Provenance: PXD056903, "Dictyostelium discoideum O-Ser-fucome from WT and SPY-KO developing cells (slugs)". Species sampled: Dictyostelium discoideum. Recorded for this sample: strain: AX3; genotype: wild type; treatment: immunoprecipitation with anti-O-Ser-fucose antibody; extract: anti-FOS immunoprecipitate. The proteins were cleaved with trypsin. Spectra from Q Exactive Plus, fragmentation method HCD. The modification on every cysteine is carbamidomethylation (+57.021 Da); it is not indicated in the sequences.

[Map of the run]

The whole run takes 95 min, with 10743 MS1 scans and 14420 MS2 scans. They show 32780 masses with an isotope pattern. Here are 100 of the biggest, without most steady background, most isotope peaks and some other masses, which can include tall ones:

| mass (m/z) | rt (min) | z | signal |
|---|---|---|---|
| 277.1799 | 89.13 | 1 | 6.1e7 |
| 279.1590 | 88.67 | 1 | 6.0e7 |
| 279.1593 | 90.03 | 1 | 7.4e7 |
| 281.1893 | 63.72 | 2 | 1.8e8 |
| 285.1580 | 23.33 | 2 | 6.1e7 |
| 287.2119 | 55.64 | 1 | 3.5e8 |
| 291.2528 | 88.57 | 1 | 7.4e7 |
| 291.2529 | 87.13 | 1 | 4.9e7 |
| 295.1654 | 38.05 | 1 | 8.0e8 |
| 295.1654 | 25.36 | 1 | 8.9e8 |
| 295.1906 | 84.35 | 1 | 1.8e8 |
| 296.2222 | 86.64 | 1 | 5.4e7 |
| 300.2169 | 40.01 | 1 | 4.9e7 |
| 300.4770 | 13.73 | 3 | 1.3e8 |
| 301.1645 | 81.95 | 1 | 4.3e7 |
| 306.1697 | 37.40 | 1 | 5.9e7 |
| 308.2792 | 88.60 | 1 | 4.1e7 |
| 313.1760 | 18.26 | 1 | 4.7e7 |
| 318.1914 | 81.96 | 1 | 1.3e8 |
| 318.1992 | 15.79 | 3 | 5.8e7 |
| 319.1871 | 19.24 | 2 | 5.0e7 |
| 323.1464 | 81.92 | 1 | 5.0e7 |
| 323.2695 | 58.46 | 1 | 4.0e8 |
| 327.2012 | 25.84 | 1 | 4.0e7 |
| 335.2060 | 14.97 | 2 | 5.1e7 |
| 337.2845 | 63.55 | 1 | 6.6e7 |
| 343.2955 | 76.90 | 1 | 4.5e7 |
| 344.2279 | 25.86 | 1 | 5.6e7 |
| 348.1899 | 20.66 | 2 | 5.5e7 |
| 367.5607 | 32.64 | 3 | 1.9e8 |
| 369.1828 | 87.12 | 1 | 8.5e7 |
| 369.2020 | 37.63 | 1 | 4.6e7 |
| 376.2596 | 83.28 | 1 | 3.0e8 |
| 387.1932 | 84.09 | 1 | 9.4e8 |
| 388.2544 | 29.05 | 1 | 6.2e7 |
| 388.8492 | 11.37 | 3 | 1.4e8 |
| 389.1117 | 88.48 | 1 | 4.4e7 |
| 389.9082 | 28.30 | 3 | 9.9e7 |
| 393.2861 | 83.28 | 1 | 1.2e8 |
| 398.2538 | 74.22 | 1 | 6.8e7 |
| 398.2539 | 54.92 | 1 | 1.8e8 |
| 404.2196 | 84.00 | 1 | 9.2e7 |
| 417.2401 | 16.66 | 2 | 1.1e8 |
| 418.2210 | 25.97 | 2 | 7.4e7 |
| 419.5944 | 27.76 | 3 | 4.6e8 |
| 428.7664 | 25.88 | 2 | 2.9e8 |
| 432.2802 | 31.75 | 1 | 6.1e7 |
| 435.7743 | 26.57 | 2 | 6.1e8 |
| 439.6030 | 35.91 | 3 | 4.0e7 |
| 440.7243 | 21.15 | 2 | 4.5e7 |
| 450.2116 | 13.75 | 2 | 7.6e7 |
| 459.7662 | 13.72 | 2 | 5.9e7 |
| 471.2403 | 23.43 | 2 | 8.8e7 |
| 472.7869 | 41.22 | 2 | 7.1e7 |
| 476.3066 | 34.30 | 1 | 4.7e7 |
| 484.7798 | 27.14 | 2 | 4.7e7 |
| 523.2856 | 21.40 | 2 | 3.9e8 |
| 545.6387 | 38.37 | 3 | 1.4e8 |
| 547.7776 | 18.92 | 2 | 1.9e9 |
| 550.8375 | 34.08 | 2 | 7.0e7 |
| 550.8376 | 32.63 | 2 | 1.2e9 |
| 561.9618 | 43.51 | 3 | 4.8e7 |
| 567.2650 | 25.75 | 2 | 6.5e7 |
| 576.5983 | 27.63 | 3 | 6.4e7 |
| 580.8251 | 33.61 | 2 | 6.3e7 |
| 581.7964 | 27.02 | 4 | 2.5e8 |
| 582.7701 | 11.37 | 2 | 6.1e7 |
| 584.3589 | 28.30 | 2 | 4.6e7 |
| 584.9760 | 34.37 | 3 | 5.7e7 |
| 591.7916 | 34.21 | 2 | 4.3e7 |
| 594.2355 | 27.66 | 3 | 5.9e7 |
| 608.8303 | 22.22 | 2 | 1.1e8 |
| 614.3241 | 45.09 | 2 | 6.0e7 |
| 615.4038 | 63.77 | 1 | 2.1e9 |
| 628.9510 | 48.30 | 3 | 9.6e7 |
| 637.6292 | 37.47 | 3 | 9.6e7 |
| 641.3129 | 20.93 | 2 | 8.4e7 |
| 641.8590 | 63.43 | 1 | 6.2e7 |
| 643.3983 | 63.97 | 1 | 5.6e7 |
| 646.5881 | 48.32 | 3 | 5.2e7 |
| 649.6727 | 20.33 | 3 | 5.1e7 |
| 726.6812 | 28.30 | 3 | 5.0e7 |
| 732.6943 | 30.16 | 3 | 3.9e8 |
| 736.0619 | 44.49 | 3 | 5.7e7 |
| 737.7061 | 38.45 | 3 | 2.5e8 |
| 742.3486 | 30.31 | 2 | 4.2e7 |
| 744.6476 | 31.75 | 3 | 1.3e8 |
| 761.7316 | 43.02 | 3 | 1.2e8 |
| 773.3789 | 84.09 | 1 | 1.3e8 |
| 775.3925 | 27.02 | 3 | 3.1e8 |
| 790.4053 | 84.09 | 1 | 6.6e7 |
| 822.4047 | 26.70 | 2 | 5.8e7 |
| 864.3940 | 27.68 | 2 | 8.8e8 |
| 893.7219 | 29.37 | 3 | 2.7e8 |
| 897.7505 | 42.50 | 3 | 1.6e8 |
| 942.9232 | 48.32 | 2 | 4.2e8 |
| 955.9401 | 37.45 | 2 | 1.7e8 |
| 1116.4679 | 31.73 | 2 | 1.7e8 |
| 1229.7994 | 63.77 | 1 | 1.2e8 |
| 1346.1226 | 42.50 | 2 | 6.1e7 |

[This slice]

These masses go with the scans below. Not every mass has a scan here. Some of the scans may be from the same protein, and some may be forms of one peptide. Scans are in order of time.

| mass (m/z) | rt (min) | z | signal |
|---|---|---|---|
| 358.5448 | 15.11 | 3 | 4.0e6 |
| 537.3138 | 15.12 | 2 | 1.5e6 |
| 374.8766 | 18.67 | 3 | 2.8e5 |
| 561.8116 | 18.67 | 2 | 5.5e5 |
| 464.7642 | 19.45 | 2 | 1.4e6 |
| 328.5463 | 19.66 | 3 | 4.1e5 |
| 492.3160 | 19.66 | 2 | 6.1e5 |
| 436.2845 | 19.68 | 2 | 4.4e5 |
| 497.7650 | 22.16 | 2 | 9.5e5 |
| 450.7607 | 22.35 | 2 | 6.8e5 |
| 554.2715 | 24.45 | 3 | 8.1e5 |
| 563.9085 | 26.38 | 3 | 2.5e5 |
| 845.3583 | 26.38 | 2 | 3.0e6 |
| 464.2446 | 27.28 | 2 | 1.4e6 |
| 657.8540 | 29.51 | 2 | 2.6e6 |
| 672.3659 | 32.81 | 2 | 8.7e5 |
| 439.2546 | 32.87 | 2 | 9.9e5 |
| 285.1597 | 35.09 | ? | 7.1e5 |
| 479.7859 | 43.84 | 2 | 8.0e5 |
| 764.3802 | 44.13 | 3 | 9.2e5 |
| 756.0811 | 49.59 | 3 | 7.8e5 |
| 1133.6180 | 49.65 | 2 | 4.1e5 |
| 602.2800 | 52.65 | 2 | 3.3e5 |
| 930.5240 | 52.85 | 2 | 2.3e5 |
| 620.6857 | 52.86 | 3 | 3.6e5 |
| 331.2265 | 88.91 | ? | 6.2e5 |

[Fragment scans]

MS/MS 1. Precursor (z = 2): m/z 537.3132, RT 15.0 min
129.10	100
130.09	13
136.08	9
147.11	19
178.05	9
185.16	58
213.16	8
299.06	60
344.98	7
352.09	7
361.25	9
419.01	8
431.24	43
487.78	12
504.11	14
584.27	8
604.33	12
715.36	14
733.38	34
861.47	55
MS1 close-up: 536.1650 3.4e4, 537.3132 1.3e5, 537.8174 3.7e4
Putative IDs: {"VLKENETLK": "99%"}
From: Guanine nucleotide-binding protein subunit gamma (gpgA, Q95ZG8)
Annotation:
129.10	100	y1-H2O
130.09	13	y1-NH3
136.08	9	none
147.11	19	y1
178.05	9	none
185.16	58	a2
213.16	8	b2
299.06	60	none
344.98	7	none
352.09	7	none
361.25	9	y3
419.01	8	none
431.24	43	y7 2+
487.78	12	y8 2+
504.11	14	none
584.27	8	none
604.33	12	y5
715.36	14	y6-H2O
733.38	34	y6
861.47	55	y7

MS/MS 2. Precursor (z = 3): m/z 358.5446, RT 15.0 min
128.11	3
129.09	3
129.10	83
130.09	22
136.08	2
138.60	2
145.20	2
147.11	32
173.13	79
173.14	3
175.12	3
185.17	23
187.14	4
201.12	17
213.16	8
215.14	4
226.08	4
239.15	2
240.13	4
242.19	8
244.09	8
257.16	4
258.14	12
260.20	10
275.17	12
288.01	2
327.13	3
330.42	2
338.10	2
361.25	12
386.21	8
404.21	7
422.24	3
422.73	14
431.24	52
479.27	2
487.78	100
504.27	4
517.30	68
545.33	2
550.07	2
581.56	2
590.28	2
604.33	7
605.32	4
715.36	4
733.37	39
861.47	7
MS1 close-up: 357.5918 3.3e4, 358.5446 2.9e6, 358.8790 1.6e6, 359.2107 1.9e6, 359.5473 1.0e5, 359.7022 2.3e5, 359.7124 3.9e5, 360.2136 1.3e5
The same neutral mass as scan 1, in a different charge state and at about the same time. Shared peaks include that scan's b2, y1, y3, y5, y6, y7, y7 2+ and y8 2+.
Putative IDs: {"VLKENETLK": "99%"}
From: Guanine nucleotide-binding protein subunit gamma (gpgA, Q95ZG8)
Annotation:
128.11	3	none
129.09	3	none
129.10	83	y1-H2O
130.09	22	y1-NH3
136.08	2	none
138.60	2	none
145.20	2	none
147.11	32	y1
173.13	79	none
173.14	3	none
175.12	3	none
185.17	23	a2
187.14	4	internal-TL-CO
201.12	17	none
213.16	8	b2
215.14	4	internal-TL
226.08	4	internal-EN-H2O
239.15	2	none
240.13	4	internal-KE-H2O
242.19	8	y2-H2O
244.09	8	internal-EN
257.16	4	none
258.14	12	internal-KE
260.20	10	y2
275.17	12	none
288.01	2	none
327.13	3	none
330.42	2	none
338.10	2	none
361.25	12	y3
386.21	8	none
404.21	7	none
422.24	3	y7-H2O 2+
422.73	14	y7-NH3 2+
431.24	52	y7 2+
479.27	2	y8-NH3 2+
487.78	100	y8 2+
504.27	4	none
517.30	68	none
545.33	2	none
550.07	2	none
581.56	2	none
590.28	2	none
604.33	7	y5
605.32	4	none
715.36	4	y6-H2O
733.37	39	y6
861.47	7	y7

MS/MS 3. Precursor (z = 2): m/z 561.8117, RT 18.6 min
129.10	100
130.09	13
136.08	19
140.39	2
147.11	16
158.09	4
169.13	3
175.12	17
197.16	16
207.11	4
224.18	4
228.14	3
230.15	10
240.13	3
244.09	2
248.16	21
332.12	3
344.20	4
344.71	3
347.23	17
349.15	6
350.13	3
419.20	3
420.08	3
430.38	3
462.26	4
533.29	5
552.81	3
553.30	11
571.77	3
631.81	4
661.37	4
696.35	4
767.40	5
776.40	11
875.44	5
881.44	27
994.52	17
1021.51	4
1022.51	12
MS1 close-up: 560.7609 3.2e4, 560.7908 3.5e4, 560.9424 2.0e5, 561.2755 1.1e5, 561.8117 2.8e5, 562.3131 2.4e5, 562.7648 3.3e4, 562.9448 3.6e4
Putative IDs: {"KINAYADVTK": "99%"}
From: Large ribosomal subunit protein uL4 (rpl4, Q54Z69)
Annotation:
129.10	100	y1-H2O
130.09	13	y1-NH3
136.08	19	immonium Y
140.39	2	none
147.11	16	y1
158.09	4	none
169.13	3	none
175.12	17	none
197.16	16	none
207.11	4	none
224.18	4	b2-H2O
228.14	3	internal-IN
230.15	10	y2-H2O
240.13	3	none
244.09	2	none
248.16	21	y2
332.12	3	none
344.20	4	none
344.71	3	none
347.23	17	y3
349.15	6	internal-NAY
350.13	3	internal-YAD
419.20	3	none
420.08	3	none
430.38	3	none
462.26	4	y4
533.29	5	y5
552.81	3	precursor-H2O 2+
553.30	11	precursor-NH3 2+
571.77	3	none
631.81	4	none
661.37	4	b6
696.35	4	y6
767.40	5	y7
776.40	11	b7
875.44	5	none
881.44	27	y8
994.52	17	y9
1021.51	4	none
1022.51	12	none

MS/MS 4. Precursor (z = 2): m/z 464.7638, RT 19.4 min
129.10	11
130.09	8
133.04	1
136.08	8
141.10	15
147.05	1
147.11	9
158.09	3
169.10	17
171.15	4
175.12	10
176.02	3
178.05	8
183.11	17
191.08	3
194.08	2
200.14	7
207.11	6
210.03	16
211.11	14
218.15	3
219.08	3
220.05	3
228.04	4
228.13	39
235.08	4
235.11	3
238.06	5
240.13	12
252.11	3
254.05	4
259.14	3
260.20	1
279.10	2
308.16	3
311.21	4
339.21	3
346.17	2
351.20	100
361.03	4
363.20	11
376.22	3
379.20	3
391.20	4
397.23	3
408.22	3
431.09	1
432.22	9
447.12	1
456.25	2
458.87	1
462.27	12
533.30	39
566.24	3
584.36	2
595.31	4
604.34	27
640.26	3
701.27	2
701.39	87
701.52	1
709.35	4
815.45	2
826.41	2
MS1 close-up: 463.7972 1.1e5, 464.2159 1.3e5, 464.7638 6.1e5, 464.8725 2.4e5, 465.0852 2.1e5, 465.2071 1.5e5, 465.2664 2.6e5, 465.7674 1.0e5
Putative IDs: {"LNPAAVSTR": "99%"}
From: Large ribosomal subunit protein uL4 (rpl4, Q54Z69)
Annotation:
129.10	11	none
130.09	8	none
133.04	1	none
136.08	8	none
141.10	15	internal-PA-CO
147.05	1	none
147.11	9	none
158.09	3	y1-NH3
169.10	17	internal-PA
171.15	4	none
175.12	10	y1
176.02	3	none
178.05	8	none
183.11	17	none
191.08	3	none
194.08	2	none
200.14	7	a2
207.11	6	none
210.03	16	none
211.11	14	b2-NH3
218.15	3	none
219.08	3	none
220.05	3	none
228.04	4	none
228.13	39	b2
235.08	4	none
235.11	3	none
238.06	5	none
240.13	12	internal-PAA
252.11	3	none
254.05	4	none
259.14	3	y2-NH3
260.20	1	none
279.10	2	none
308.16	3	b3-NH3
311.21	4	none
339.21	3	internal-PAAV
346.17	2	y3-NH3
351.20	100	y7 2+
361.03	4	none
363.20	11	y3
376.22	3	none
379.20	3	b4-NH3
391.20	4	none
397.23	3	none
408.22	3	y8 2+
431.09	1	none
432.22	9	none
447.12	1	none
456.25	2	precursor-NH3 2+
458.87	1	none
462.27	12	y4
533.30	39	y5
566.24	3	none
584.36	2	none
595.31	4	none
604.34	27	y6
640.26	3	none
701.27	2	none
701.39	87	y7
701.52	1	none
709.35	4	none
815.45	2	none
826.41	2	none

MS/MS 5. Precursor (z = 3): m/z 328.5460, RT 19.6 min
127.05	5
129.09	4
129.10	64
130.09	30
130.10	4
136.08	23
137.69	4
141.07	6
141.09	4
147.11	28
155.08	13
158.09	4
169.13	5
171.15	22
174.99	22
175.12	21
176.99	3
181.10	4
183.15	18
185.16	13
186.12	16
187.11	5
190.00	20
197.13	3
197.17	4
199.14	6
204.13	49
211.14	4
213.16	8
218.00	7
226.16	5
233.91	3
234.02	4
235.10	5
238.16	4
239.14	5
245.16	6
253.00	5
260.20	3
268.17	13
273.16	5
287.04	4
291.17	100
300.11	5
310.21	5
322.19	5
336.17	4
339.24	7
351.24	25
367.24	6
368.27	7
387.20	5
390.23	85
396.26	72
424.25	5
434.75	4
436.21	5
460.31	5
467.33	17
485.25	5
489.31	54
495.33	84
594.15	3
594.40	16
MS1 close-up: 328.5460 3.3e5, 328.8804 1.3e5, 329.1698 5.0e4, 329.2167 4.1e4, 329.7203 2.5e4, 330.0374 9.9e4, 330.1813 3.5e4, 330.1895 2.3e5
Putative IDs: {"KGPLVVVSGK": "99%"}
From: Large ribosomal subunit protein uL4 (rpl4, Q54Z69)
Annotation:
127.05	5	none
129.09	4	none
129.10	64	y1-H2O
130.09	30	y1-NH3
130.10	4	none
136.08	23	none
137.69	4	none
141.07	6	none
141.09	4	none
147.11	28	y1
155.08	13	internal-GP
158.09	4	none
169.13	5	none
171.15	22	internal-VV-CO
174.99	22	none
175.12	21	none
176.99	3	none
181.10	4	none
183.15	18	internal-PL-CO
185.16	13	internal-LV-CO
186.12	16	b2
187.11	5	y2-NH3
190.00	20	none
197.13	3	none
197.17	4	none
199.14	6	internal-VV
204.13	49	y2
211.14	4	internal-PL
213.16	8	internal-LV
218.00	7	none
226.16	5	none
233.91	3	none
234.02	4	none
235.10	5	none
238.16	4	none
239.14	5	none
245.16	6	y5 2+
253.00	5	none
260.20	3	none
268.17	13	internal-GPL
273.16	5	y3-H2O
287.04	4	none
291.17	100	y3
300.11	5	none
310.21	5	internal-PLV
322.19	5	none
336.17	4	none
339.24	7	none
351.24	25	none
367.24	6	internal-GPLV
368.27	7	a4
387.20	5	none
390.23	85	y4
396.26	72	b4
424.25	5	none
434.75	4	none
436.21	5	none
460.31	5	none
467.33	17	a5
485.25	5	none
489.31	54	y5
495.33	84	b5
594.15	3	none
594.40	16	b6

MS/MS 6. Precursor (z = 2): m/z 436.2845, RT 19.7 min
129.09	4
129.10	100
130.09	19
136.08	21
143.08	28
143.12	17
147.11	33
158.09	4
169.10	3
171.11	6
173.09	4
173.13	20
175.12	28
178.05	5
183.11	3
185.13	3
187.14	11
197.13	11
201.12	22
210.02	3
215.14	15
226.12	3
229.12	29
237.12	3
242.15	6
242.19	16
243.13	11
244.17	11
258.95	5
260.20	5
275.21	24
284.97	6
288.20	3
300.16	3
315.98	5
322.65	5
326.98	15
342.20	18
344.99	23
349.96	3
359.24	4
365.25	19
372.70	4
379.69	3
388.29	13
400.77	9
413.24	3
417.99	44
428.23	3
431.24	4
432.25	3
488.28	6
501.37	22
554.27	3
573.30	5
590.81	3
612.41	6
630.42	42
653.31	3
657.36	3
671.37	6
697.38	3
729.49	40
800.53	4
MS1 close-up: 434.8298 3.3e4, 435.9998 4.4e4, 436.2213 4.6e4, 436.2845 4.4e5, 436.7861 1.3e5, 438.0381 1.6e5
Putative IDs: {"AAVELLKK": "99%"}
From: Large ribosomal subunit protein uL4 (rpl4, Q54Z69)
Annotation:
129.09	4	none
129.10	100	y1-H2O
130.09	19	y1-NH3
136.08	21	none
143.08	28	b2
143.12	17	none
147.11	33	y1
158.09	4	none
169.10	3	none
171.11	6	none
173.09	4	none
173.13	20	none
175.12	28	none
178.05	5	none
183.11	3	none
185.13	3	none
187.14	11	none
197.13	11	none
201.12	22	none
210.02	3	none
215.14	15	none
226.12	3	none
229.12	29	none
237.12	3	none
242.15	6	b3
242.19	16	none
243.13	11	none
244.17	11	none
258.95	5	none
260.20	5	none
275.21	24	y2
284.97	6	none
288.20	3	none
300.16	3	internal-AVE
315.98	5	none
322.65	5	none
326.98	15	none
342.20	18	internal-VEL
344.99	23	none
349.96	3	none
359.24	4	none
365.25	19	y6 2+
372.70	4	none
379.69	3	none
388.29	13	y3
400.77	9	y7 2+
413.24	3	internal-AVEL
417.99	44	none
428.23	3	none
431.24	4	none
432.25	3	none
488.28	6	none
501.37	22	y4
554.27	3	none
573.30	5	none
590.81	3	none
612.41	6	y5-H2O
630.42	42	y5
653.31	3	none
657.36	3	none
671.37	6	none
697.38	3	none
729.49	40	y6
800.53	4	y7

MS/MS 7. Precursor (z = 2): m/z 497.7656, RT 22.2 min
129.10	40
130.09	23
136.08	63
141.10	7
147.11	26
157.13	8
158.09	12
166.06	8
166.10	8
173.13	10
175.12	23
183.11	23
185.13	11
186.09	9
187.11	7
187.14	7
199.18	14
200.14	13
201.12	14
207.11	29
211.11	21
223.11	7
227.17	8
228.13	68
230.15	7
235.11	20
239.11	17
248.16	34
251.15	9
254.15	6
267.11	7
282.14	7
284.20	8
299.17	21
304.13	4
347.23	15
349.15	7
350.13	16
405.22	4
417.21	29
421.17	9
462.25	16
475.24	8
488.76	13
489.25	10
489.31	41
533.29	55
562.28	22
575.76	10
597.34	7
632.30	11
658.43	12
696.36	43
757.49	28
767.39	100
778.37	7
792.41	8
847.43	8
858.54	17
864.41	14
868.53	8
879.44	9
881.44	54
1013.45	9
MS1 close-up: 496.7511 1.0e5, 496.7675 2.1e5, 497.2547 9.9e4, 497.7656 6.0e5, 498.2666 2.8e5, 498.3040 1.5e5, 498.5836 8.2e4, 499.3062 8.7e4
Against scan 3, this peptide measures about 128.09 Da lighter. Recurring here: that scan's y1, y2, y3, y4, y5, y6, y7 and y8.
Putative IDs: {"INAYADVTK": "99%"}
From: Large ribosomal subunit protein uL4 (rpl4, Q54Z69)
Annotation:
129.10	40	y1-H2O
130.09	23	y1-NH3
136.08	63	immonium Y
141.10	7	none
147.11	26	y1
157.13	8	none
158.09	12	internal-NA-CO
166.06	8	none
166.10	8	none
173.13	10	internal-VT-CO
175.12	23	none
183.11	23	internal-VT-H2O
185.13	11	none
186.09	9	internal-NA
187.11	7	none
187.14	7	none
199.18	14	none
200.14	13	a2
201.12	14	internal-VT
207.11	29	internal-AY-CO
211.11	21	b2-NH3
223.11	7	none
227.17	8	none
228.13	68	b2
230.15	7	y2-H2O
235.11	20	internal-AY
239.11	17	none
248.16	34	y2
251.15	9	none
254.15	6	none
267.11	7	none
282.14	7	b3-NH3
284.20	8	none
299.17	21	b3
304.13	4	none
347.23	15	y3
349.15	7	internal-NAY
350.13	16	internal-YAD
405.22	4	none
417.21	29	none
421.17	9	internal-AYAD
462.25	16	y4
475.24	8	none
488.76	13	precursor-H2O 2+
489.25	10	precursor-NH3 2+
489.31	41	none
533.29	55	y5
562.28	22	none
575.76	10	none
597.34	7	none
632.30	11	none
658.43	12	none
696.36	43	y6
757.49	28	none
767.39	100	y7
778.37	7	none
792.41	8	none
847.43	8	none
858.54	17	none
864.41	14	y8-NH3
868.53	8	none
879.44	9	none
881.44	54	y8
1013.45	9	none

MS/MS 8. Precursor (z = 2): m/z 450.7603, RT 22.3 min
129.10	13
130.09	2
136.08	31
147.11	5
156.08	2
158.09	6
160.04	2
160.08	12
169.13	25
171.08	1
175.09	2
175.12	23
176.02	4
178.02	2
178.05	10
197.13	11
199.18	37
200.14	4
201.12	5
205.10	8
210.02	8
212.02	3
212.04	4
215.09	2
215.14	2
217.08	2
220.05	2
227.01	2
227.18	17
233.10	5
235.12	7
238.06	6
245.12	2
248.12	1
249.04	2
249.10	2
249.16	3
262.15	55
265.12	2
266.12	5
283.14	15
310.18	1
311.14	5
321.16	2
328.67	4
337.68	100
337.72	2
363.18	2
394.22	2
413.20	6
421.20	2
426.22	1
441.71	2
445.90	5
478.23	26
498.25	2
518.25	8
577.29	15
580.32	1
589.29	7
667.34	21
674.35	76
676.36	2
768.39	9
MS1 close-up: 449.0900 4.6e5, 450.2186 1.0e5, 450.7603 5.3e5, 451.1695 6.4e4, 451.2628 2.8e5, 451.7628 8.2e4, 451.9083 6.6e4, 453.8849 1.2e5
Putative IDs: {"ILPVTDSR": "95%"}
From: Oxysterol-binding protein 8 (osbH, Q54QP6)
Annotation:
129.10	13	none
130.09	2	none
136.08	31	none
147.11	5	none
156.08	2	none
158.09	6	y1-NH3
160.04	2	none
160.08	12	none
169.13	25	internal-PV-CO
171.08	1	none
175.09	2	none
175.12	23	y1
176.02	4	none
178.02	2	none
178.05	10	none
197.13	11	internal-PV
199.18	37	a2
200.14	4	none
201.12	5	internal-VT
205.10	8	none
210.02	8	none
212.02	3	none
212.04	4	none
215.09	2	none
215.14	2	none
217.08	2	internal-TD
220.05	2	none
227.01	2	none
227.18	17	b2
233.10	5	none
235.12	7	none
238.06	6	none
245.12	2	y2-NH3
248.12	1	none
249.04	2	none
249.10	2	none
249.16	3	none
262.15	55	y2
265.12	2	none
266.12	5	none
283.14	15	none
310.18	1	none
311.14	5	none
321.16	2	none
328.67	4	y6-H2O 2+
337.68	100	y6 2+
337.72	2	none
363.18	2	none
394.22	2	y7 2+
413.20	6	internal-PVTD
421.20	2	none
426.22	1	none
441.71	2	none
445.90	5	none
478.23	26	y4
498.25	2	none
518.25	8	none
577.29	15	y5
580.32	1	none
589.29	7	none
667.34	21	none
674.35	76	y6
676.36	2	none
768.39	9	none

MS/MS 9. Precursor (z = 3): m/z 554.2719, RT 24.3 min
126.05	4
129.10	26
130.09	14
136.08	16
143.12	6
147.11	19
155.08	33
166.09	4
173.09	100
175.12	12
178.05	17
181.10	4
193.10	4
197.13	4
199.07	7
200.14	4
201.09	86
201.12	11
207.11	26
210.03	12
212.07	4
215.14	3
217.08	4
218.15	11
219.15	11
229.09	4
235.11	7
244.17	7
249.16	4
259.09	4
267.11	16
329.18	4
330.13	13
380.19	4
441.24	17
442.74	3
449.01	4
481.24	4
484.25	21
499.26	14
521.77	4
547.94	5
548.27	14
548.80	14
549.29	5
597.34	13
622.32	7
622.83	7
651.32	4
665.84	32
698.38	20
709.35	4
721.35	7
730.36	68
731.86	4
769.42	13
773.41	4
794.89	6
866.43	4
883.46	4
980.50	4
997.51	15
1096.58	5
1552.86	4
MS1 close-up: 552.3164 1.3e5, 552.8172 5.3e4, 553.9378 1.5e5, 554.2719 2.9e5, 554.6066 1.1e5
Putative IDs: {"AEESFVNNATIHEAK as its M+1 isotope": "99%"}
From: SnoaL-like domain-containing protein (DDB_G0284629, Q54PD4)
Annotation:
126.05	4	none
129.10	26	y1-H2O
130.09	14	y1-NH3
136.08	16	none
143.12	6	none
147.11	19	y1
155.08	33	none
166.09	4	none
173.09	100	a2
175.12	12	none
178.05	17	none
181.10	4	none
193.10	4	none
197.13	4	internal-TI-H2O
199.07	7	internal-ES-H2O
200.14	4	y2-H2O
201.09	86	b2
201.12	11	y2-NH3
207.11	26	internal-SF-CO
210.03	12	none
212.07	4	none
215.14	3	internal-TI
217.08	4	internal-ES
218.15	11	y2
219.15	11	none
229.09	4	internal-NN
235.11	7	internal-SF
244.17	7	none
249.16	4	none
259.09	4	internal-EE
267.11	16	internal-HE
329.18	4	y3-H2O
330.13	13	b3
380.19	4	internal-IHE
441.24	17	none
442.74	3	none
449.01	4	none
481.24	4	internal-TIHE
484.25	21	y4
499.26	14	y9 2+
521.77	4	none
547.94	5	precursor-H2O 3+
548.27	14	precursor-NH3 3+
548.80	14	y10 2+
549.29	5	none
597.34	13	y5
622.32	7	y11 2+
622.83	7	y11 2+ M+1
651.32	4	none
665.84	32	y12 2+
698.38	20	y6
709.35	4	none
721.35	7	y13-H2O 2+
730.36	68	y13 2+
731.86	4	none
769.42	13	y7
773.41	4	none
794.89	6	y14 2+
866.43	4	y8-NH3
883.46	4	y8
980.50	4	none
997.51	15	y9
1096.58	5	y10
1552.86	4	none

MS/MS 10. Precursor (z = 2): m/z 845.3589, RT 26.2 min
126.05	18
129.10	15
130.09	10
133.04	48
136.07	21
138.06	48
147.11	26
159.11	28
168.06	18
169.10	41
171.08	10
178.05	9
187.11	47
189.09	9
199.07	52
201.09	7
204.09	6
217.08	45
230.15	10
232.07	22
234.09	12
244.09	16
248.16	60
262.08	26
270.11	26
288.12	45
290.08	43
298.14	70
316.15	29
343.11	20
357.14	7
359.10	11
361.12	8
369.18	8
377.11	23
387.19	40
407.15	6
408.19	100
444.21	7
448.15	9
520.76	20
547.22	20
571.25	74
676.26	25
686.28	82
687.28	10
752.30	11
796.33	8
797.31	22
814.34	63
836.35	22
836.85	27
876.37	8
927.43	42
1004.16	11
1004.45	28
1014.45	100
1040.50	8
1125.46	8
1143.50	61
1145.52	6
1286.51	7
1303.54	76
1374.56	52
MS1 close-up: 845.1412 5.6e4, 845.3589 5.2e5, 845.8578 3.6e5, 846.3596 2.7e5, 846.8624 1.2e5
Putative IDs: {"VSEACESLQDYCTK": "99%"}
From: Guanine nucleotide-binding protein subunit gamma (gpgA, Q95ZG8)
Annotation:
126.05	18	none
129.10	15	y1-H2O
130.09	10	y1-NH3
133.04	48	immonium C(cam)
136.07	21	immonium Y
138.06	48	none
147.11	26	y1
159.11	28	a2
168.06	18	none
169.10	41	b2-H2O
171.08	10	none
178.05	9	none
187.11	47	b2
189.09	9	internal-SE-CO
199.07	52	internal-SE-H2O
201.09	7	internal-EA
204.09	6	none
217.08	45	internal-SE
230.15	10	y2-H2O
232.07	22	internal-AC
234.09	12	internal-CT-CO
244.09	16	internal-QD
248.16	60	y2
262.08	26	internal-CT
270.11	26	internal-SEA-H2O
288.12	45	internal-SEA
290.08	43	internal-CE
298.14	70	b3-H2O
316.15	29	b3
343.11	20	internal-EAC-H2O
357.14	7	none
359.10	11	internal-CES-H2O
361.12	8	internal-EAC
369.18	8	b4-H2O
377.11	23	internal-CES
387.19	40	b4
407.15	6	internal-QDY
408.19	100	y3
444.21	7	internal-SLQD
448.15	9	internal-SEAC
520.76	20	none
547.22	20	b5
571.25	74	y4
676.26	25	b6
686.28	82	y5
687.28	10	none
752.30	11	y12 2+
796.33	8	y6-H2O
797.31	22	y6-NH3
814.34	63	y6
836.35	22	precursor-H2O 2+
836.85	27	precursor-NH3 2+
876.37	8	b8
927.43	42	y7
1004.16	11	none
1004.45	28	b9
1014.45	100	y8
1040.50	8	none
1125.46	8	none
1143.50	61	y9
1145.52	6	none
1286.51	7	y10-NH3
1303.54	76	y10
1374.56	52	y11

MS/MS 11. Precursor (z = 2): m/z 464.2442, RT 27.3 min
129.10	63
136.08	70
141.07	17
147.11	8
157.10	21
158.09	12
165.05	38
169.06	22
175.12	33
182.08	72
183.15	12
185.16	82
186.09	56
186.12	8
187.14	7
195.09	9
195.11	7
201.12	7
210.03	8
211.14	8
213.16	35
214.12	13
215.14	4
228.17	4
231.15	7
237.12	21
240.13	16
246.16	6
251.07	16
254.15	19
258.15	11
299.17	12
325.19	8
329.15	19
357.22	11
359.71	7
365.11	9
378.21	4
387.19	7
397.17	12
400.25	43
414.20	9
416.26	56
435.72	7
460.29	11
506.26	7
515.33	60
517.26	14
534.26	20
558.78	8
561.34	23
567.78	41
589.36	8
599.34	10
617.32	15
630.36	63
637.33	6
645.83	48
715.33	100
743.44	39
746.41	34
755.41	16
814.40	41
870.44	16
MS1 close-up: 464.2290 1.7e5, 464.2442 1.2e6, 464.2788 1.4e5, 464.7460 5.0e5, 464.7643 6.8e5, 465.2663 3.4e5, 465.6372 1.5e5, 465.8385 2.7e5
Putative IDs: {"IVKEEFY": "35%", "none of these": "65%"}
From: SnoaL-like domain-containing protein (DDB_G0284629, Q54PD4), if the peptide is right
Annotation:
129.10	63	none
136.08	70	immonium Y
141.07	17	none
147.11	8	none
157.10	21	none
158.09	12	none
165.05	38	none
169.06	22	none
175.12	33	none
182.08	72	y1
183.15	12	none
185.16	82	a2
186.09	56	none
186.12	8	none
187.14	7	none
195.09	9	none
195.11	7	none
201.12	7	none
210.03	8	none
211.14	8	none
213.16	35	b2
214.12	13	none
215.14	4	none
228.17	4	none
231.15	7	none
237.12	21	none
240.13	16	none
246.16	6	none
251.07	16	none
254.15	19	none
258.15	11	none
299.17	12	none
325.19	8	none
329.15	19	y2
357.22	11	internal-VKE
359.71	7	none
365.11	9	none
378.21	4	none
387.19	7	internal-KEE
397.17	12	none
400.25	43	none
414.20	9	none
416.26	56	none
435.72	7	none
460.29	11	none
506.26	7	none
515.33	60	none
517.26	14	none
534.26	20	internal-KEEF
558.78	8	none
561.34	23	none
567.78	41	none
589.36	8	none
599.34	10	b5
617.32	15	none
630.36	63	none
637.33	6	none
645.83	48	none
715.33	100	y5
743.44	39	none
746.41	34	b6
755.41	16	none
814.40	41	y6
870.44	16	none
Likely co-fragmented peptide: ANLDVGLAR [z=2] - y1 175.12, b2 186.09, y2 246.16, b3 299.17, b4 414.20, y4 416.26, y5 515.33, y6 630.36, y7 743.44

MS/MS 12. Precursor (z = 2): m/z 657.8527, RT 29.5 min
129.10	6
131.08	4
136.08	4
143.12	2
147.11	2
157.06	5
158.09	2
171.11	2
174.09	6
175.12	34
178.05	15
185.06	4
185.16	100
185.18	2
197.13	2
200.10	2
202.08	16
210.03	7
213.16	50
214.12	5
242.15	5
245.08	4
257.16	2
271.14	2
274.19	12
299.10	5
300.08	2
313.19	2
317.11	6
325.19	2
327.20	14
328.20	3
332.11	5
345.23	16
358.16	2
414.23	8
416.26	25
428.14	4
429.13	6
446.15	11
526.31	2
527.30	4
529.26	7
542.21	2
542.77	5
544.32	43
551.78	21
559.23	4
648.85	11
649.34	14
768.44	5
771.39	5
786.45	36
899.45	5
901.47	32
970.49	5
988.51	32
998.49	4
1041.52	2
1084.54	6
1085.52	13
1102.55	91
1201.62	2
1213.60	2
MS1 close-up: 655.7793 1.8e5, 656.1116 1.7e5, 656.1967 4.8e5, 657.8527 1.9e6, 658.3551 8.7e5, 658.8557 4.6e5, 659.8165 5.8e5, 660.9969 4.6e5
Putative IDs: {"LVNSDEIQAAVR": "99%"}
From: Large ribosomal subunit protein uL4 (rpl4, Q54Z69)
Annotation:
129.10	6	none
131.08	4	none
136.08	4	none
143.12	2	internal-AV-CO
147.11	2	none
157.06	5	none
158.09	2	y1-NH3
171.11	2	internal-AV
174.09	6	internal-NS-CO
175.12	34	y1
178.05	15	none
185.06	4	none
185.16	100	a2
185.18	2	none
197.13	2	none
200.10	2	internal-QA
202.08	16	internal-NS
210.03	7	none
213.16	50	b2
214.12	5	internal-VN
242.15	5	internal-IQ
245.08	4	internal-DE
257.16	2	y2-NH3
271.14	2	internal-QAA
274.19	12	y2
299.10	5	internal-NSD-H2O
300.08	2	none
313.19	2	internal-IQA
317.11	6	internal-NSD
325.19	2	none
327.20	14	b3
328.20	3	y3-NH3
332.11	5	internal-SDE
345.23	16	y3
358.16	2	internal-DEI
414.23	8	b4
416.26	25	y4
428.14	4	none
429.13	6	none
446.15	11	internal-NSDE
526.31	2	none
527.30	4	y5-NH3
529.26	7	b5
542.21	2	none
542.77	5	y10-H2O 2+
544.32	43	y5
551.78	21	y10 2+
559.23	4	none
648.85	11	precursor-H2O 2+
649.34	14	precursor-NH3 2+
768.44	5	y7-H2O
771.39	5	b7
786.45	36	y7
899.45	5	b8
901.47	32	y8
970.49	5	b9
988.51	32	y9
998.49	4	none
1041.52	2	b10
1084.54	6	y10-H2O
1085.52	13	y10-NH3
1102.55	91	y10
1201.62	2	y11
1213.60	2	none

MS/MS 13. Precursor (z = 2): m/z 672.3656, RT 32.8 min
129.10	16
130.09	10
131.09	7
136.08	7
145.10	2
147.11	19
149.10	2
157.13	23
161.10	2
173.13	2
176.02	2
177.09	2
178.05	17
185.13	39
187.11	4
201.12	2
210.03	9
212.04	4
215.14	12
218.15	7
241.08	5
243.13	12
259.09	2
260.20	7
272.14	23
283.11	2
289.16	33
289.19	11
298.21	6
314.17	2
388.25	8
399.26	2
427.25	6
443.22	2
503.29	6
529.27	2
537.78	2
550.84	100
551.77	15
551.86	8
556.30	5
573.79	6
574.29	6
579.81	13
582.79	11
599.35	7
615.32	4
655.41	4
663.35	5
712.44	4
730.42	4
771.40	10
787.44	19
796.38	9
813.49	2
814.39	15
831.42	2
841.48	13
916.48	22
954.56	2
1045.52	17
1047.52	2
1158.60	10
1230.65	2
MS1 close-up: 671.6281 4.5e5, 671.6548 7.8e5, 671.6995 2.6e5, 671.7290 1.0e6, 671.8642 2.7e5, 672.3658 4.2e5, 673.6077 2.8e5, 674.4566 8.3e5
Putative IDs: {"IALEEGNLDVAAK as its M+1 isotope": "99%"}
From: Oxysterol-binding protein 8 (osbH, Q54QP6)
Annotation:
129.10	16	y1-H2O
130.09	10	y1-NH3
131.09	7	none
136.08	7	none
145.10	2	none
147.11	19	y1
149.10	2	none
157.13	23	a2
161.10	2	none
173.13	2	none
176.02	2	none
177.09	2	none
178.05	17	none
185.13	39	b2
187.11	4	none
201.12	2	y2-NH3
210.03	9	none
212.04	4	none
215.14	12	none
218.15	7	y2
241.08	5	none
243.13	12	none
259.09	2	none
260.20	7	none
272.14	23	none
283.11	2	none
289.16	33	none
289.19	11	y3
298.21	6	b3
314.17	2	internal-ALE
388.25	8	y4
399.26	2	a4
427.25	6	b4
443.22	2	internal-ALEE
503.29	6	y5
529.27	2	none
537.78	2	none
550.84	100	none
551.77	15	none
551.86	8	none
556.30	5	b5
573.79	6	none
574.29	6	none
579.81	13	y11 2+
582.79	11	none
599.35	7	y6-NH3
615.32	4	y12 2+
655.41	4	none
663.35	5	precursor-NH3 2+
712.44	4	none
730.42	4	y7
771.40	10	none
787.44	19	y8
796.38	9	none
813.49	2	none
814.39	15	none
831.42	2	none
841.48	13	none
916.48	22	y9
954.56	2	none
1045.52	17	y10
1047.52	2	none
1158.60	10	y11
1230.65	2	none

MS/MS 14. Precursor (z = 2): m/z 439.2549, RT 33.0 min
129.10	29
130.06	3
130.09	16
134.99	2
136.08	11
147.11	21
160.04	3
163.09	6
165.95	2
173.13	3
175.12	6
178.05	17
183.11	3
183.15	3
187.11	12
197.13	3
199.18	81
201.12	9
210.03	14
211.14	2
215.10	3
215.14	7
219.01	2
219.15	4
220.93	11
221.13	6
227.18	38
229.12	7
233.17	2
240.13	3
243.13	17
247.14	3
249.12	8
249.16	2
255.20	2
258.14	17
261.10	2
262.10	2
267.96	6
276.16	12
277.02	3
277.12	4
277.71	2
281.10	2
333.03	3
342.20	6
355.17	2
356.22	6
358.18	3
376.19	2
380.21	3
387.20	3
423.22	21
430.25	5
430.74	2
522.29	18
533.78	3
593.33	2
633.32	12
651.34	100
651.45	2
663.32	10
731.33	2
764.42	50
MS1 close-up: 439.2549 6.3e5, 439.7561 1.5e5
Putative IDs: {"ILEVFEK": "95%"}
From: a variant or close relative of SnoaL-like domain-containing protein (DDB_G0284629, Q54PD4)
Annotation:
129.10	29	y1-H2O
130.06	3	none
130.09	16	y1-NH3
134.99	2	none
136.08	11	none
147.11	21	y1
160.04	3	none
163.09	6	none
165.95	2	none
173.13	3	none
175.12	6	none
178.05	17	none
183.11	3	none
183.15	3	none
187.11	12	none
197.13	3	none
199.18	81	a2
201.12	9	internal-EV-CO
210.03	14	none
211.14	2	none
215.10	3	none
215.14	7	internal-LE-CO
219.01	2	none
219.15	4	internal-VF-CO
220.93	11	none
221.13	6	none
227.18	38	b2
229.12	7	internal-EV
233.17	2	none
240.13	3	none
243.13	17	internal-LE
247.14	3	internal-VF
249.12	8	internal-FE-CO
249.16	2	none
255.20	2	none
258.14	17	y2-H2O
261.10	2	none
262.10	2	none
267.96	6	none
276.16	12	y2
277.02	3	none
277.12	4	internal-FE
277.71	2	none
281.10	2	none
333.03	3	none
342.20	6	internal-LEV
355.17	2	none
356.22	6	b3
358.18	3	none
376.19	2	none
380.21	3	none
387.20	3	none
423.22	21	y3
430.25	5	precursor-H2O 2+
430.74	2	precursor-NH3 2+
522.29	18	y4
533.78	3	none
593.33	2	none
633.32	12	y5-H2O
651.34	100	y5
651.45	2	none
663.32	10	none
731.33	2	none
764.42	50	y6

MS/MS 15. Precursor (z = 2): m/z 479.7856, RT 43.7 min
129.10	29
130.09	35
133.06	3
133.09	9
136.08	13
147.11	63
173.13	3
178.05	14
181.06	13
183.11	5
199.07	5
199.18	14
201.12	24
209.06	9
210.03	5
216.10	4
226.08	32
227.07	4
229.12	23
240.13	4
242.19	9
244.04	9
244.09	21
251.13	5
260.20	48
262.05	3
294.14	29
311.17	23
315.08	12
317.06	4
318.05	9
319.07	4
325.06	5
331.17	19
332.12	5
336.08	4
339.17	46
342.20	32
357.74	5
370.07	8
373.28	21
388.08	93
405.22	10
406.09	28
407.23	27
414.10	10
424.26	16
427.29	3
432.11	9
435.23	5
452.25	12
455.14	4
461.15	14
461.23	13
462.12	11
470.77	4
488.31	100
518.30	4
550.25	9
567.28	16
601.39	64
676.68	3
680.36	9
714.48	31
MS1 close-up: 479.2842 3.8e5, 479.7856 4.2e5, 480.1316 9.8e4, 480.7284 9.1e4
Putative IDs: {"ENLLDIIK as its M+1 isotope": "99%"}
From: SnoaL-like domain-containing protein (DDB_G0284629, Q54PD4)
Annotation:
129.10	29	y1-H2O
130.09	35	y1-NH3
133.06	3	none
133.09	9	none
136.08	13	none
147.11	63	y1
173.13	3	none
178.05	14	none
181.06	13	none
183.11	5	none
199.07	5	none
199.18	14	none
201.12	24	internal-LD-CO
209.06	9	none
210.03	5	none
216.10	4	a2
226.08	32	b2-H2O
227.07	4	b2-NH3
229.12	23	internal-LD
240.13	4	none
242.19	9	y2-H2O
244.04	9	none
244.09	21	b2
251.13	5	none
260.20	48	y2
262.05	3	none
294.14	29	none
311.17	23	none
315.08	12	none
317.06	4	none
318.05	9	none
319.07	4	none
325.06	5	none
331.17	19	none
332.12	5	none
336.08	4	none
339.17	46	b3-H2O
342.20	32	internal-LLD
357.74	5	y6 2+
370.07	8	none
373.28	21	y3
388.08	93	none
405.22	10	none
406.09	28	none
407.23	27	none
414.10	10	none
424.26	16	none
427.29	3	none
432.11	9	none
435.23	5	none
452.25	12	b4-H2O
455.14	4	none
461.15	14	none
461.23	13	none
462.12	11	none
470.77	4	precursor-NH3 2+
488.31	100	y4
518.30	4	none
550.25	9	none
567.28	16	b5-H2O
601.39	64	y5
676.68	3	none
680.36	9	b6-H2O
714.48	31	y6

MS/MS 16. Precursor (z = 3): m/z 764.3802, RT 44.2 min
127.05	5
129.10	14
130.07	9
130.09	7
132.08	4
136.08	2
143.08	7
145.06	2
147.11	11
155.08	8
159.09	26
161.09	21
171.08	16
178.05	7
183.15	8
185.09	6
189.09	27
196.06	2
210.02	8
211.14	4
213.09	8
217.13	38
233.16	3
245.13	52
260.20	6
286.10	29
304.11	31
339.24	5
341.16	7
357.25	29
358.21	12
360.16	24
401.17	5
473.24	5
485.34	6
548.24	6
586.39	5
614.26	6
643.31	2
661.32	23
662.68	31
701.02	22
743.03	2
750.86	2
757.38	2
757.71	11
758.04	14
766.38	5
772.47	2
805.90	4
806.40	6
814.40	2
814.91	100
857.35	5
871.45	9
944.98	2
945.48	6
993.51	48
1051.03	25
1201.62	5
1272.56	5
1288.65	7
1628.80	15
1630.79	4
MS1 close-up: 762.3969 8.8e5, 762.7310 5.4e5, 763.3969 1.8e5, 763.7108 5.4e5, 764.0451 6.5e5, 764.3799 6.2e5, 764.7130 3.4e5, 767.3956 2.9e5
Putative IDs: {"TSDPFIPGWSGENEWTKPLK as its M+2 isotope": "99%"}
From: Guanine nucleotide-binding protein subunit gamma (gpgA, Q95ZG8)
Annotation:
127.05	5	internal-SG-H2O
129.10	14	y1-H2O
130.07	9	none
130.09	7	y1-NH3
132.08	4	none
136.08	2	none
143.08	7	none
145.06	2	internal-SG
147.11	11	y1
155.08	8	internal-PG
159.09	26	immonium W
161.09	21	a2
171.08	16	b2-H2O
178.05	7	none
183.15	8	internal-IP-CO
185.09	6	internal-DP-CO
189.09	27	b2
196.06	2	none
210.02	8	none
211.14	4	internal-IP
213.09	8	internal-DP
217.13	38	internal-PF-CO
233.16	3	none
245.13	52	internal-PF
260.20	6	y2
286.10	29	b3-H2O
304.11	31	b3
339.24	5	y3-H2O
341.16	7	internal-PGW
357.25	29	y3
358.21	12	internal-PFI
360.16	24	internal-DPF
401.17	5	b4
473.24	5	internal-DPFI
485.34	6	y4
548.24	6	b5
586.39	5	y5
614.26	6	internal-PGWSGE
643.31	2	b6-H2O
661.32	23	b6
662.68	31	y17 3+
701.02	22	y18 3+
743.03	2	none
750.86	2	none
757.38	2	none
757.71	11	precursor-H2O 3+
758.04	14	precursor-NH3 3+
766.38	5	y13 2+
772.47	2	y6
805.90	4	y14-H2O 2+
806.40	6	y14-NH3 2+
814.40	2	none
814.91	100	y14 2+
857.35	5	none
871.45	9	y15 2+
944.98	2	y16 2+
945.48	6	y16 2+ M+1
993.51	48	y17 2+
1051.03	25	y18 2+
1201.62	5	y10
1272.56	5	none
1288.65	7	y11
1628.80	15	y14
1630.79	4	none

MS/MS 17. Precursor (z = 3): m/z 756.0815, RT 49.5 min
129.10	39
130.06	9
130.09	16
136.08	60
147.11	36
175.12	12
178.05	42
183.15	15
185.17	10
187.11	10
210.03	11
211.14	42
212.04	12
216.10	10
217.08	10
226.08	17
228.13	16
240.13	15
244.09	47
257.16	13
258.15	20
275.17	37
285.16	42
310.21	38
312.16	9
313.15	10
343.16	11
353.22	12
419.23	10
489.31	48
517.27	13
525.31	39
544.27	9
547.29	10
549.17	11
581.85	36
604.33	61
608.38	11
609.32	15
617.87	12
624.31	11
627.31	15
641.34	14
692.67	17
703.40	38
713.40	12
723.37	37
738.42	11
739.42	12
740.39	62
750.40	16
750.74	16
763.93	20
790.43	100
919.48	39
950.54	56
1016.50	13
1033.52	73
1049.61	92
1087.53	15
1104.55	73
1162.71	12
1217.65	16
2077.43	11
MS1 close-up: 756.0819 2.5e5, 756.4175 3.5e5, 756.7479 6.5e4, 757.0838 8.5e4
Putative IDs: {"INGINEVPLVIANESVDTLQK": "99%"}
From: Large ribosomal subunit protein uL4 (rpl4, Q54Z69)
Annotation:
129.10	39	y1-H2O
130.06	9	none
130.09	16	y1-NH3
136.08	60	none
147.11	36	y1
175.12	12	none
178.05	42	none
183.15	15	internal-PL-CO
185.17	10	none
187.11	10	internal-SV
210.03	11	none
211.14	42	internal-PL
212.04	12	none
216.10	10	internal-NE-CO
217.08	10	internal-ES
226.08	17	internal-NE-H2O
228.13	16	b2
240.13	15	none
244.09	47	internal-NE
257.16	13	a3
258.15	20	y2-NH3
275.17	37	y2
285.16	42	b3
310.21	38	internal-VPL
312.16	9	none
313.15	10	none
343.16	11	internal-NEV
353.22	12	none
419.23	10	none
489.31	48	y4
517.27	13	y9 2+
525.31	39	none
544.27	9	y10-NH3 2+
547.29	10	none
549.17	11	none
581.85	36	none
604.33	61	y5
608.38	11	internal-PLVIAN
609.32	15	y11 2+
617.87	12	none
624.31	11	b6-NH3
627.31	15	none
641.34	14	b6
692.67	17	none
703.40	38	y6
713.40	12	none
723.37	37	b7-NH3
738.42	11	none
739.42	12	none
740.39	62	b7
750.40	16	precursor-NH3 3+
750.74	16	none
763.93	20	y14 2+
790.43	100	y7
919.48	39	y8
950.54	56	b9
1016.50	13	y9-NH3
1033.52	73	y9
1049.61	92	b10
1087.53	15	y10-NH3
1104.55	73	y10
1162.71	12	none
1217.65	16	y11
2077.43	11	none

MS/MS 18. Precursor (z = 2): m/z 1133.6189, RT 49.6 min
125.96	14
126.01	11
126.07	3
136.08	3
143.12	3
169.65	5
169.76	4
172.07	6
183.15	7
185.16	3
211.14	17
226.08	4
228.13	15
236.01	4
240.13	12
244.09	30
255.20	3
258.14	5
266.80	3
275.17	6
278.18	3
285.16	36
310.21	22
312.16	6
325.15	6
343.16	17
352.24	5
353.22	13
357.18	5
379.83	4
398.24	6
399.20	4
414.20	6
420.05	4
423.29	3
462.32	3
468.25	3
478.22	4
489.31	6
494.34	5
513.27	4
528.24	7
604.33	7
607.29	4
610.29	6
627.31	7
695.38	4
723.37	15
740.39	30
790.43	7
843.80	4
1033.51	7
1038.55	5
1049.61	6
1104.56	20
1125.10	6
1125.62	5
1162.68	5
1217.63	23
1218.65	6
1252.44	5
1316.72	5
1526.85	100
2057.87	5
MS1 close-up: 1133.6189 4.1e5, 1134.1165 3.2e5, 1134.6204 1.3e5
The same neutral mass as scan 17, in a different charge state and at about the same time. Shared peaks include scan 17's b10, y2, y4, y5, y7, y9, y10 and y11.
Putative IDs: {"INGINEVPLVIANESVDTLQK": "99%"}
From: Large ribosomal subunit protein uL4 (rpl4, Q54Z69)
Annotation:
125.96	14	none
126.01	11	none
126.07	3	none
136.08	3	none
143.12	3	none
169.65	5	none
169.76	4	none
172.07	6	internal-NG
183.15	7	internal-PL-CO
185.16	3	none
211.14	17	internal-PL
226.08	4	internal-NE-H2O
228.13	15	b2
236.01	4	none
240.13	12	none
244.09	30	internal-NE
255.20	3	none
258.14	5	y2-NH3
266.80	3	none
275.17	6	y2
278.18	3	none
285.16	36	b3
310.21	22	internal-VPL
312.16	6	none
325.15	6	internal-NEV-H2O
343.16	17	internal-NEV
352.24	5	none
353.22	13	none
357.18	5	internal-INE
379.83	4	none
398.24	6	b4
399.20	4	internal-NGIN
414.20	6	internal-GINE
420.05	4	none
423.29	3	internal-PLVI
462.32	3	none
468.25	3	none
478.22	4	none
489.31	6	y4
494.34	5	internal-PLVIA
513.27	4	none
528.24	7	none
604.33	7	y5
607.29	4	none
610.29	6	none
627.31	7	none
695.38	4	none
723.37	15	b7-NH3
740.39	30	b7
790.43	7	y7
843.80	4	none
1033.51	7	y9
1038.55	5	none
1049.61	6	b10
1104.56	20	y10
1125.10	6	precursor-NH3 2+
1125.62	5	none
1162.68	5	b11
1217.63	23	y11
1218.65	6	none
1252.44	5	none
1316.72	5	y12
1526.85	100	y14
2057.87	5	none

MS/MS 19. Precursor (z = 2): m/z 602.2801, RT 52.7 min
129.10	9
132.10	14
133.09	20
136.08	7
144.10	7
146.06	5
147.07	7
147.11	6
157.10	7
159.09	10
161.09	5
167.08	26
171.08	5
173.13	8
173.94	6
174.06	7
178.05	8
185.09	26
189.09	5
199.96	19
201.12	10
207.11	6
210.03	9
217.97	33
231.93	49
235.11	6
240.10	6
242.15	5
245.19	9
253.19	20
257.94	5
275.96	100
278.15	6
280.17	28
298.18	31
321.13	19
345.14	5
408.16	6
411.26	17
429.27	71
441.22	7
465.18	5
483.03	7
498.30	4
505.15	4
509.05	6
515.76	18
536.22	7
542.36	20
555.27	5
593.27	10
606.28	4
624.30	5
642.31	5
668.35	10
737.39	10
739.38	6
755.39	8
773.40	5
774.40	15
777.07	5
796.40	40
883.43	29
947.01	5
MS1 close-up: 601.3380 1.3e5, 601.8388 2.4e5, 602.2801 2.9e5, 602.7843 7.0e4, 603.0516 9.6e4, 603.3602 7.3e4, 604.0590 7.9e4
Putative IDs: {"[Acetyl]-MFSGALNYMK": "99%"}
From: Oxysterol-binding protein 8 (osbH, Q54QP6)
Annotation:
129.10	9	y1-H2O
132.10	14	none
133.09	20	none
136.08	7	immonium Y
144.10	7	none
146.06	5	a1
147.07	7	none
147.11	6	y1
157.10	7	none
159.09	10	none
161.09	5	none
167.08	26	none
171.08	5	none
173.13	8	none
173.94	6	none
174.06	7	b1
178.05	8	none
185.09	26	none
189.09	5	none
199.96	19	none
201.12	10	none
207.11	6	none
210.03	9	none
217.97	33	none
231.93	49	none
235.11	6	none
240.10	6	none
242.15	5	internal-GAL
245.19	9	none
253.19	20	none
257.94	5	none
275.96	100	none
278.15	6	y2
280.17	28	none
298.18	31	none
321.13	19	b2
345.14	5	none
408.16	6	b3
411.26	17	none
429.27	71	none
441.22	7	y3
465.18	5	b4
483.03	7	none
498.30	4	none
505.15	4	none
509.05	6	none
515.76	18	y9 2+
536.22	7	b5
542.36	20	none
555.27	5	y4
593.27	10	precursor-H2O 2+
606.28	4	none
624.30	5	none
642.31	5	none
668.35	10	y5
737.39	10	none
739.38	6	y6
755.39	8	none
773.40	5	none
774.40	15	none
777.07	5	none
796.40	40	y7
883.43	29	y8
947.01	5	none

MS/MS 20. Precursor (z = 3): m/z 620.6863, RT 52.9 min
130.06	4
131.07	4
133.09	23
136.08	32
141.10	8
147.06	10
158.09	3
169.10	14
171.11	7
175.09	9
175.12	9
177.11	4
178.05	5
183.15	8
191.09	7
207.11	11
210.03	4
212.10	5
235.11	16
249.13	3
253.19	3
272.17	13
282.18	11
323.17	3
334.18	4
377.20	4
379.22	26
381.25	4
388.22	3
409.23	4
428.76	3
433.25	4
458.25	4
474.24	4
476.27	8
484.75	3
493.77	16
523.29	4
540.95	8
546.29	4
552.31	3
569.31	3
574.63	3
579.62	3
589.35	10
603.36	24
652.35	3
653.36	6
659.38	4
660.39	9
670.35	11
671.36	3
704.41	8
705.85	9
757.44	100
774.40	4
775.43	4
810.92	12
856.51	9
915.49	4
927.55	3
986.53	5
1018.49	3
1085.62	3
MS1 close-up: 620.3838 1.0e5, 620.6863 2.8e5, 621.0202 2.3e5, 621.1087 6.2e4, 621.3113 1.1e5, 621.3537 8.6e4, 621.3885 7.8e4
Putative IDs: {"YAVVSALAASAVPALVMAR": "99%"}
From: Large ribosomal subunit protein uL4 (rpl4, Q54Z69)
Annotation:
130.06	4	none
131.07	4	none
133.09	23	none
136.08	32	immonium Y
141.10	8	internal-PA-CO
147.06	10	none
158.09	3	y1-NH3
169.10	14	internal-PA
171.11	7	internal-AV
175.09	9	none
175.12	9	y1
177.11	4	none
178.05	5	none
183.15	8	none
191.09	7	none
207.11	11	a2
210.03	4	none
212.10	5	none
235.11	16	b2
249.13	3	none
253.19	3	none
272.17	13	none
282.18	11	internal-PAL
323.17	3	none
334.18	4	b3
377.20	4	y3
379.22	26	y7 2+
381.25	4	internal-VPAL
388.22	3	none
409.23	4	none
428.76	3	y8 2+
433.25	4	b4
458.25	4	none
474.24	4	none
476.27	8	y4
484.75	3	none
493.77	16	none
523.29	4	none
540.95	8	none
546.29	4	none
552.31	3	none
569.31	3	none
574.63	3	none
579.62	3	none
589.35	10	y5
603.36	24	none
652.35	3	none
653.36	6	none
659.38	4	none
660.39	9	y6
670.35	11	none
671.36	3	none
704.41	8	b7
705.85	9	none
757.44	100	y7
774.40	4	none
775.43	4	b8
810.92	12	none
856.51	9	y8
915.49	4	b10-H2O
927.55	3	y9
986.53	5	b11-H2O
1018.49	3	none
1085.62	3	y11

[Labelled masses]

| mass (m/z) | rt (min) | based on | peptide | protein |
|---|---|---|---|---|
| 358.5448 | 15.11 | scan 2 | VLKENETLK | gpgA |
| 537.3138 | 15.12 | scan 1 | VLKENETLK | gpgA |
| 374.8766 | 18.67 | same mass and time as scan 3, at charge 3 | KINAYADVTK | rpl4 |
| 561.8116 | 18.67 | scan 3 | KINAYADVTK | rpl4 |
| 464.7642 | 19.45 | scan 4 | LNPAAVSTR | rpl4 |
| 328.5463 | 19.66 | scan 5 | KGPLVVVSGK | rpl4 |
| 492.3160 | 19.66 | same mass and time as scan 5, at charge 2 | KGPLVVVSGK | rpl4 |
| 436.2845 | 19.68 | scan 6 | AAVELLKK | rpl4 |
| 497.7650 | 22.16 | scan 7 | INAYADVTK | rpl4 |
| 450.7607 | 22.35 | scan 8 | ILPVTDSR | osbH |
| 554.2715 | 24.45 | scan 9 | AEESFVNNATIHEAK as its M+1 isotope | SnoaL-like domain-containing protein (Q54PD4) |
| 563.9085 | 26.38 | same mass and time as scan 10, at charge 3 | VSEACESLQDYCTK | gpgA |
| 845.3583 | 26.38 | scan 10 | VSEACESLQDYCTK | gpgA |
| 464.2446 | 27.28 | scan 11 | IVKEEFY (only a guess) | SnoaL-like domain-containing protein (Q54PD4), if the peptide is right |
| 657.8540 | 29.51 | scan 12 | LVNSDEIQAAVR | rpl4 |
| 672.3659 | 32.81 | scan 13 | IALEEGNLDVAAK as its M+1 isotope | osbH |
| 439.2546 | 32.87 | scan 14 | ILEVFEK | a variant or close relative of SnoaL-like domain-containing protein (Q54PD4) |
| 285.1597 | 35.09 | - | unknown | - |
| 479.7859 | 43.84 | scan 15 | ENLLDIIK as its M+1 isotope | SnoaL-like domain-containing protein (Q54PD4) |
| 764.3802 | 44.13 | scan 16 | TSDPFIPGWSGENEWTKPLK as its M+2 isotope | gpgA |
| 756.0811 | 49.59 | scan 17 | INGINEVPLVIANESVDTLQK | rpl4 |
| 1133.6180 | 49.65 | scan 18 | INGINEVPLVIANESVDTLQK | rpl4 |
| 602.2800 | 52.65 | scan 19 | [Acetyl]-MFSGALNYMK | osbH |
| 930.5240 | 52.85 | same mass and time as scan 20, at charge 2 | YAVVSALAASAVPALVMAR | rpl4 |
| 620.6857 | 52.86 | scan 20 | YAVVSALAASAVPALVMAR | rpl4 |
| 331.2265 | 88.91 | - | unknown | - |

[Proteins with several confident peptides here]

- Scans 1, 2, 10 and 16: 3 peptides of Guanine nucleotide-binding protein subunit gamma (gpgA, Q95ZG8). These scans cover residues 9-17 and 29-62 of its 69 residues.
- Scans 3, 4, 5, 6, 7, 12, 17, 18 and 20: 8 peptides of Large ribosomal subunit protein uL4 (rpl4, Q54Z69). These scans cover residues 120-138, 142-162, 165-181, 204-213, 291-302 and 330-338 of its 369 residues.
- Scans 8, 13 and 19: 3 peptides of Oxysterol-binding protein 8 (osbH, Q54QP6). These scans cover residues 1-10, 317-324 and 330-342 of its 402 residues.
- Scans 9, 14 and 15: 3 peptides of SnoaL-like domain-containing protein (DDB_G0284629, Q54PD4) or of its close relatives. Scan 11 may belong here too.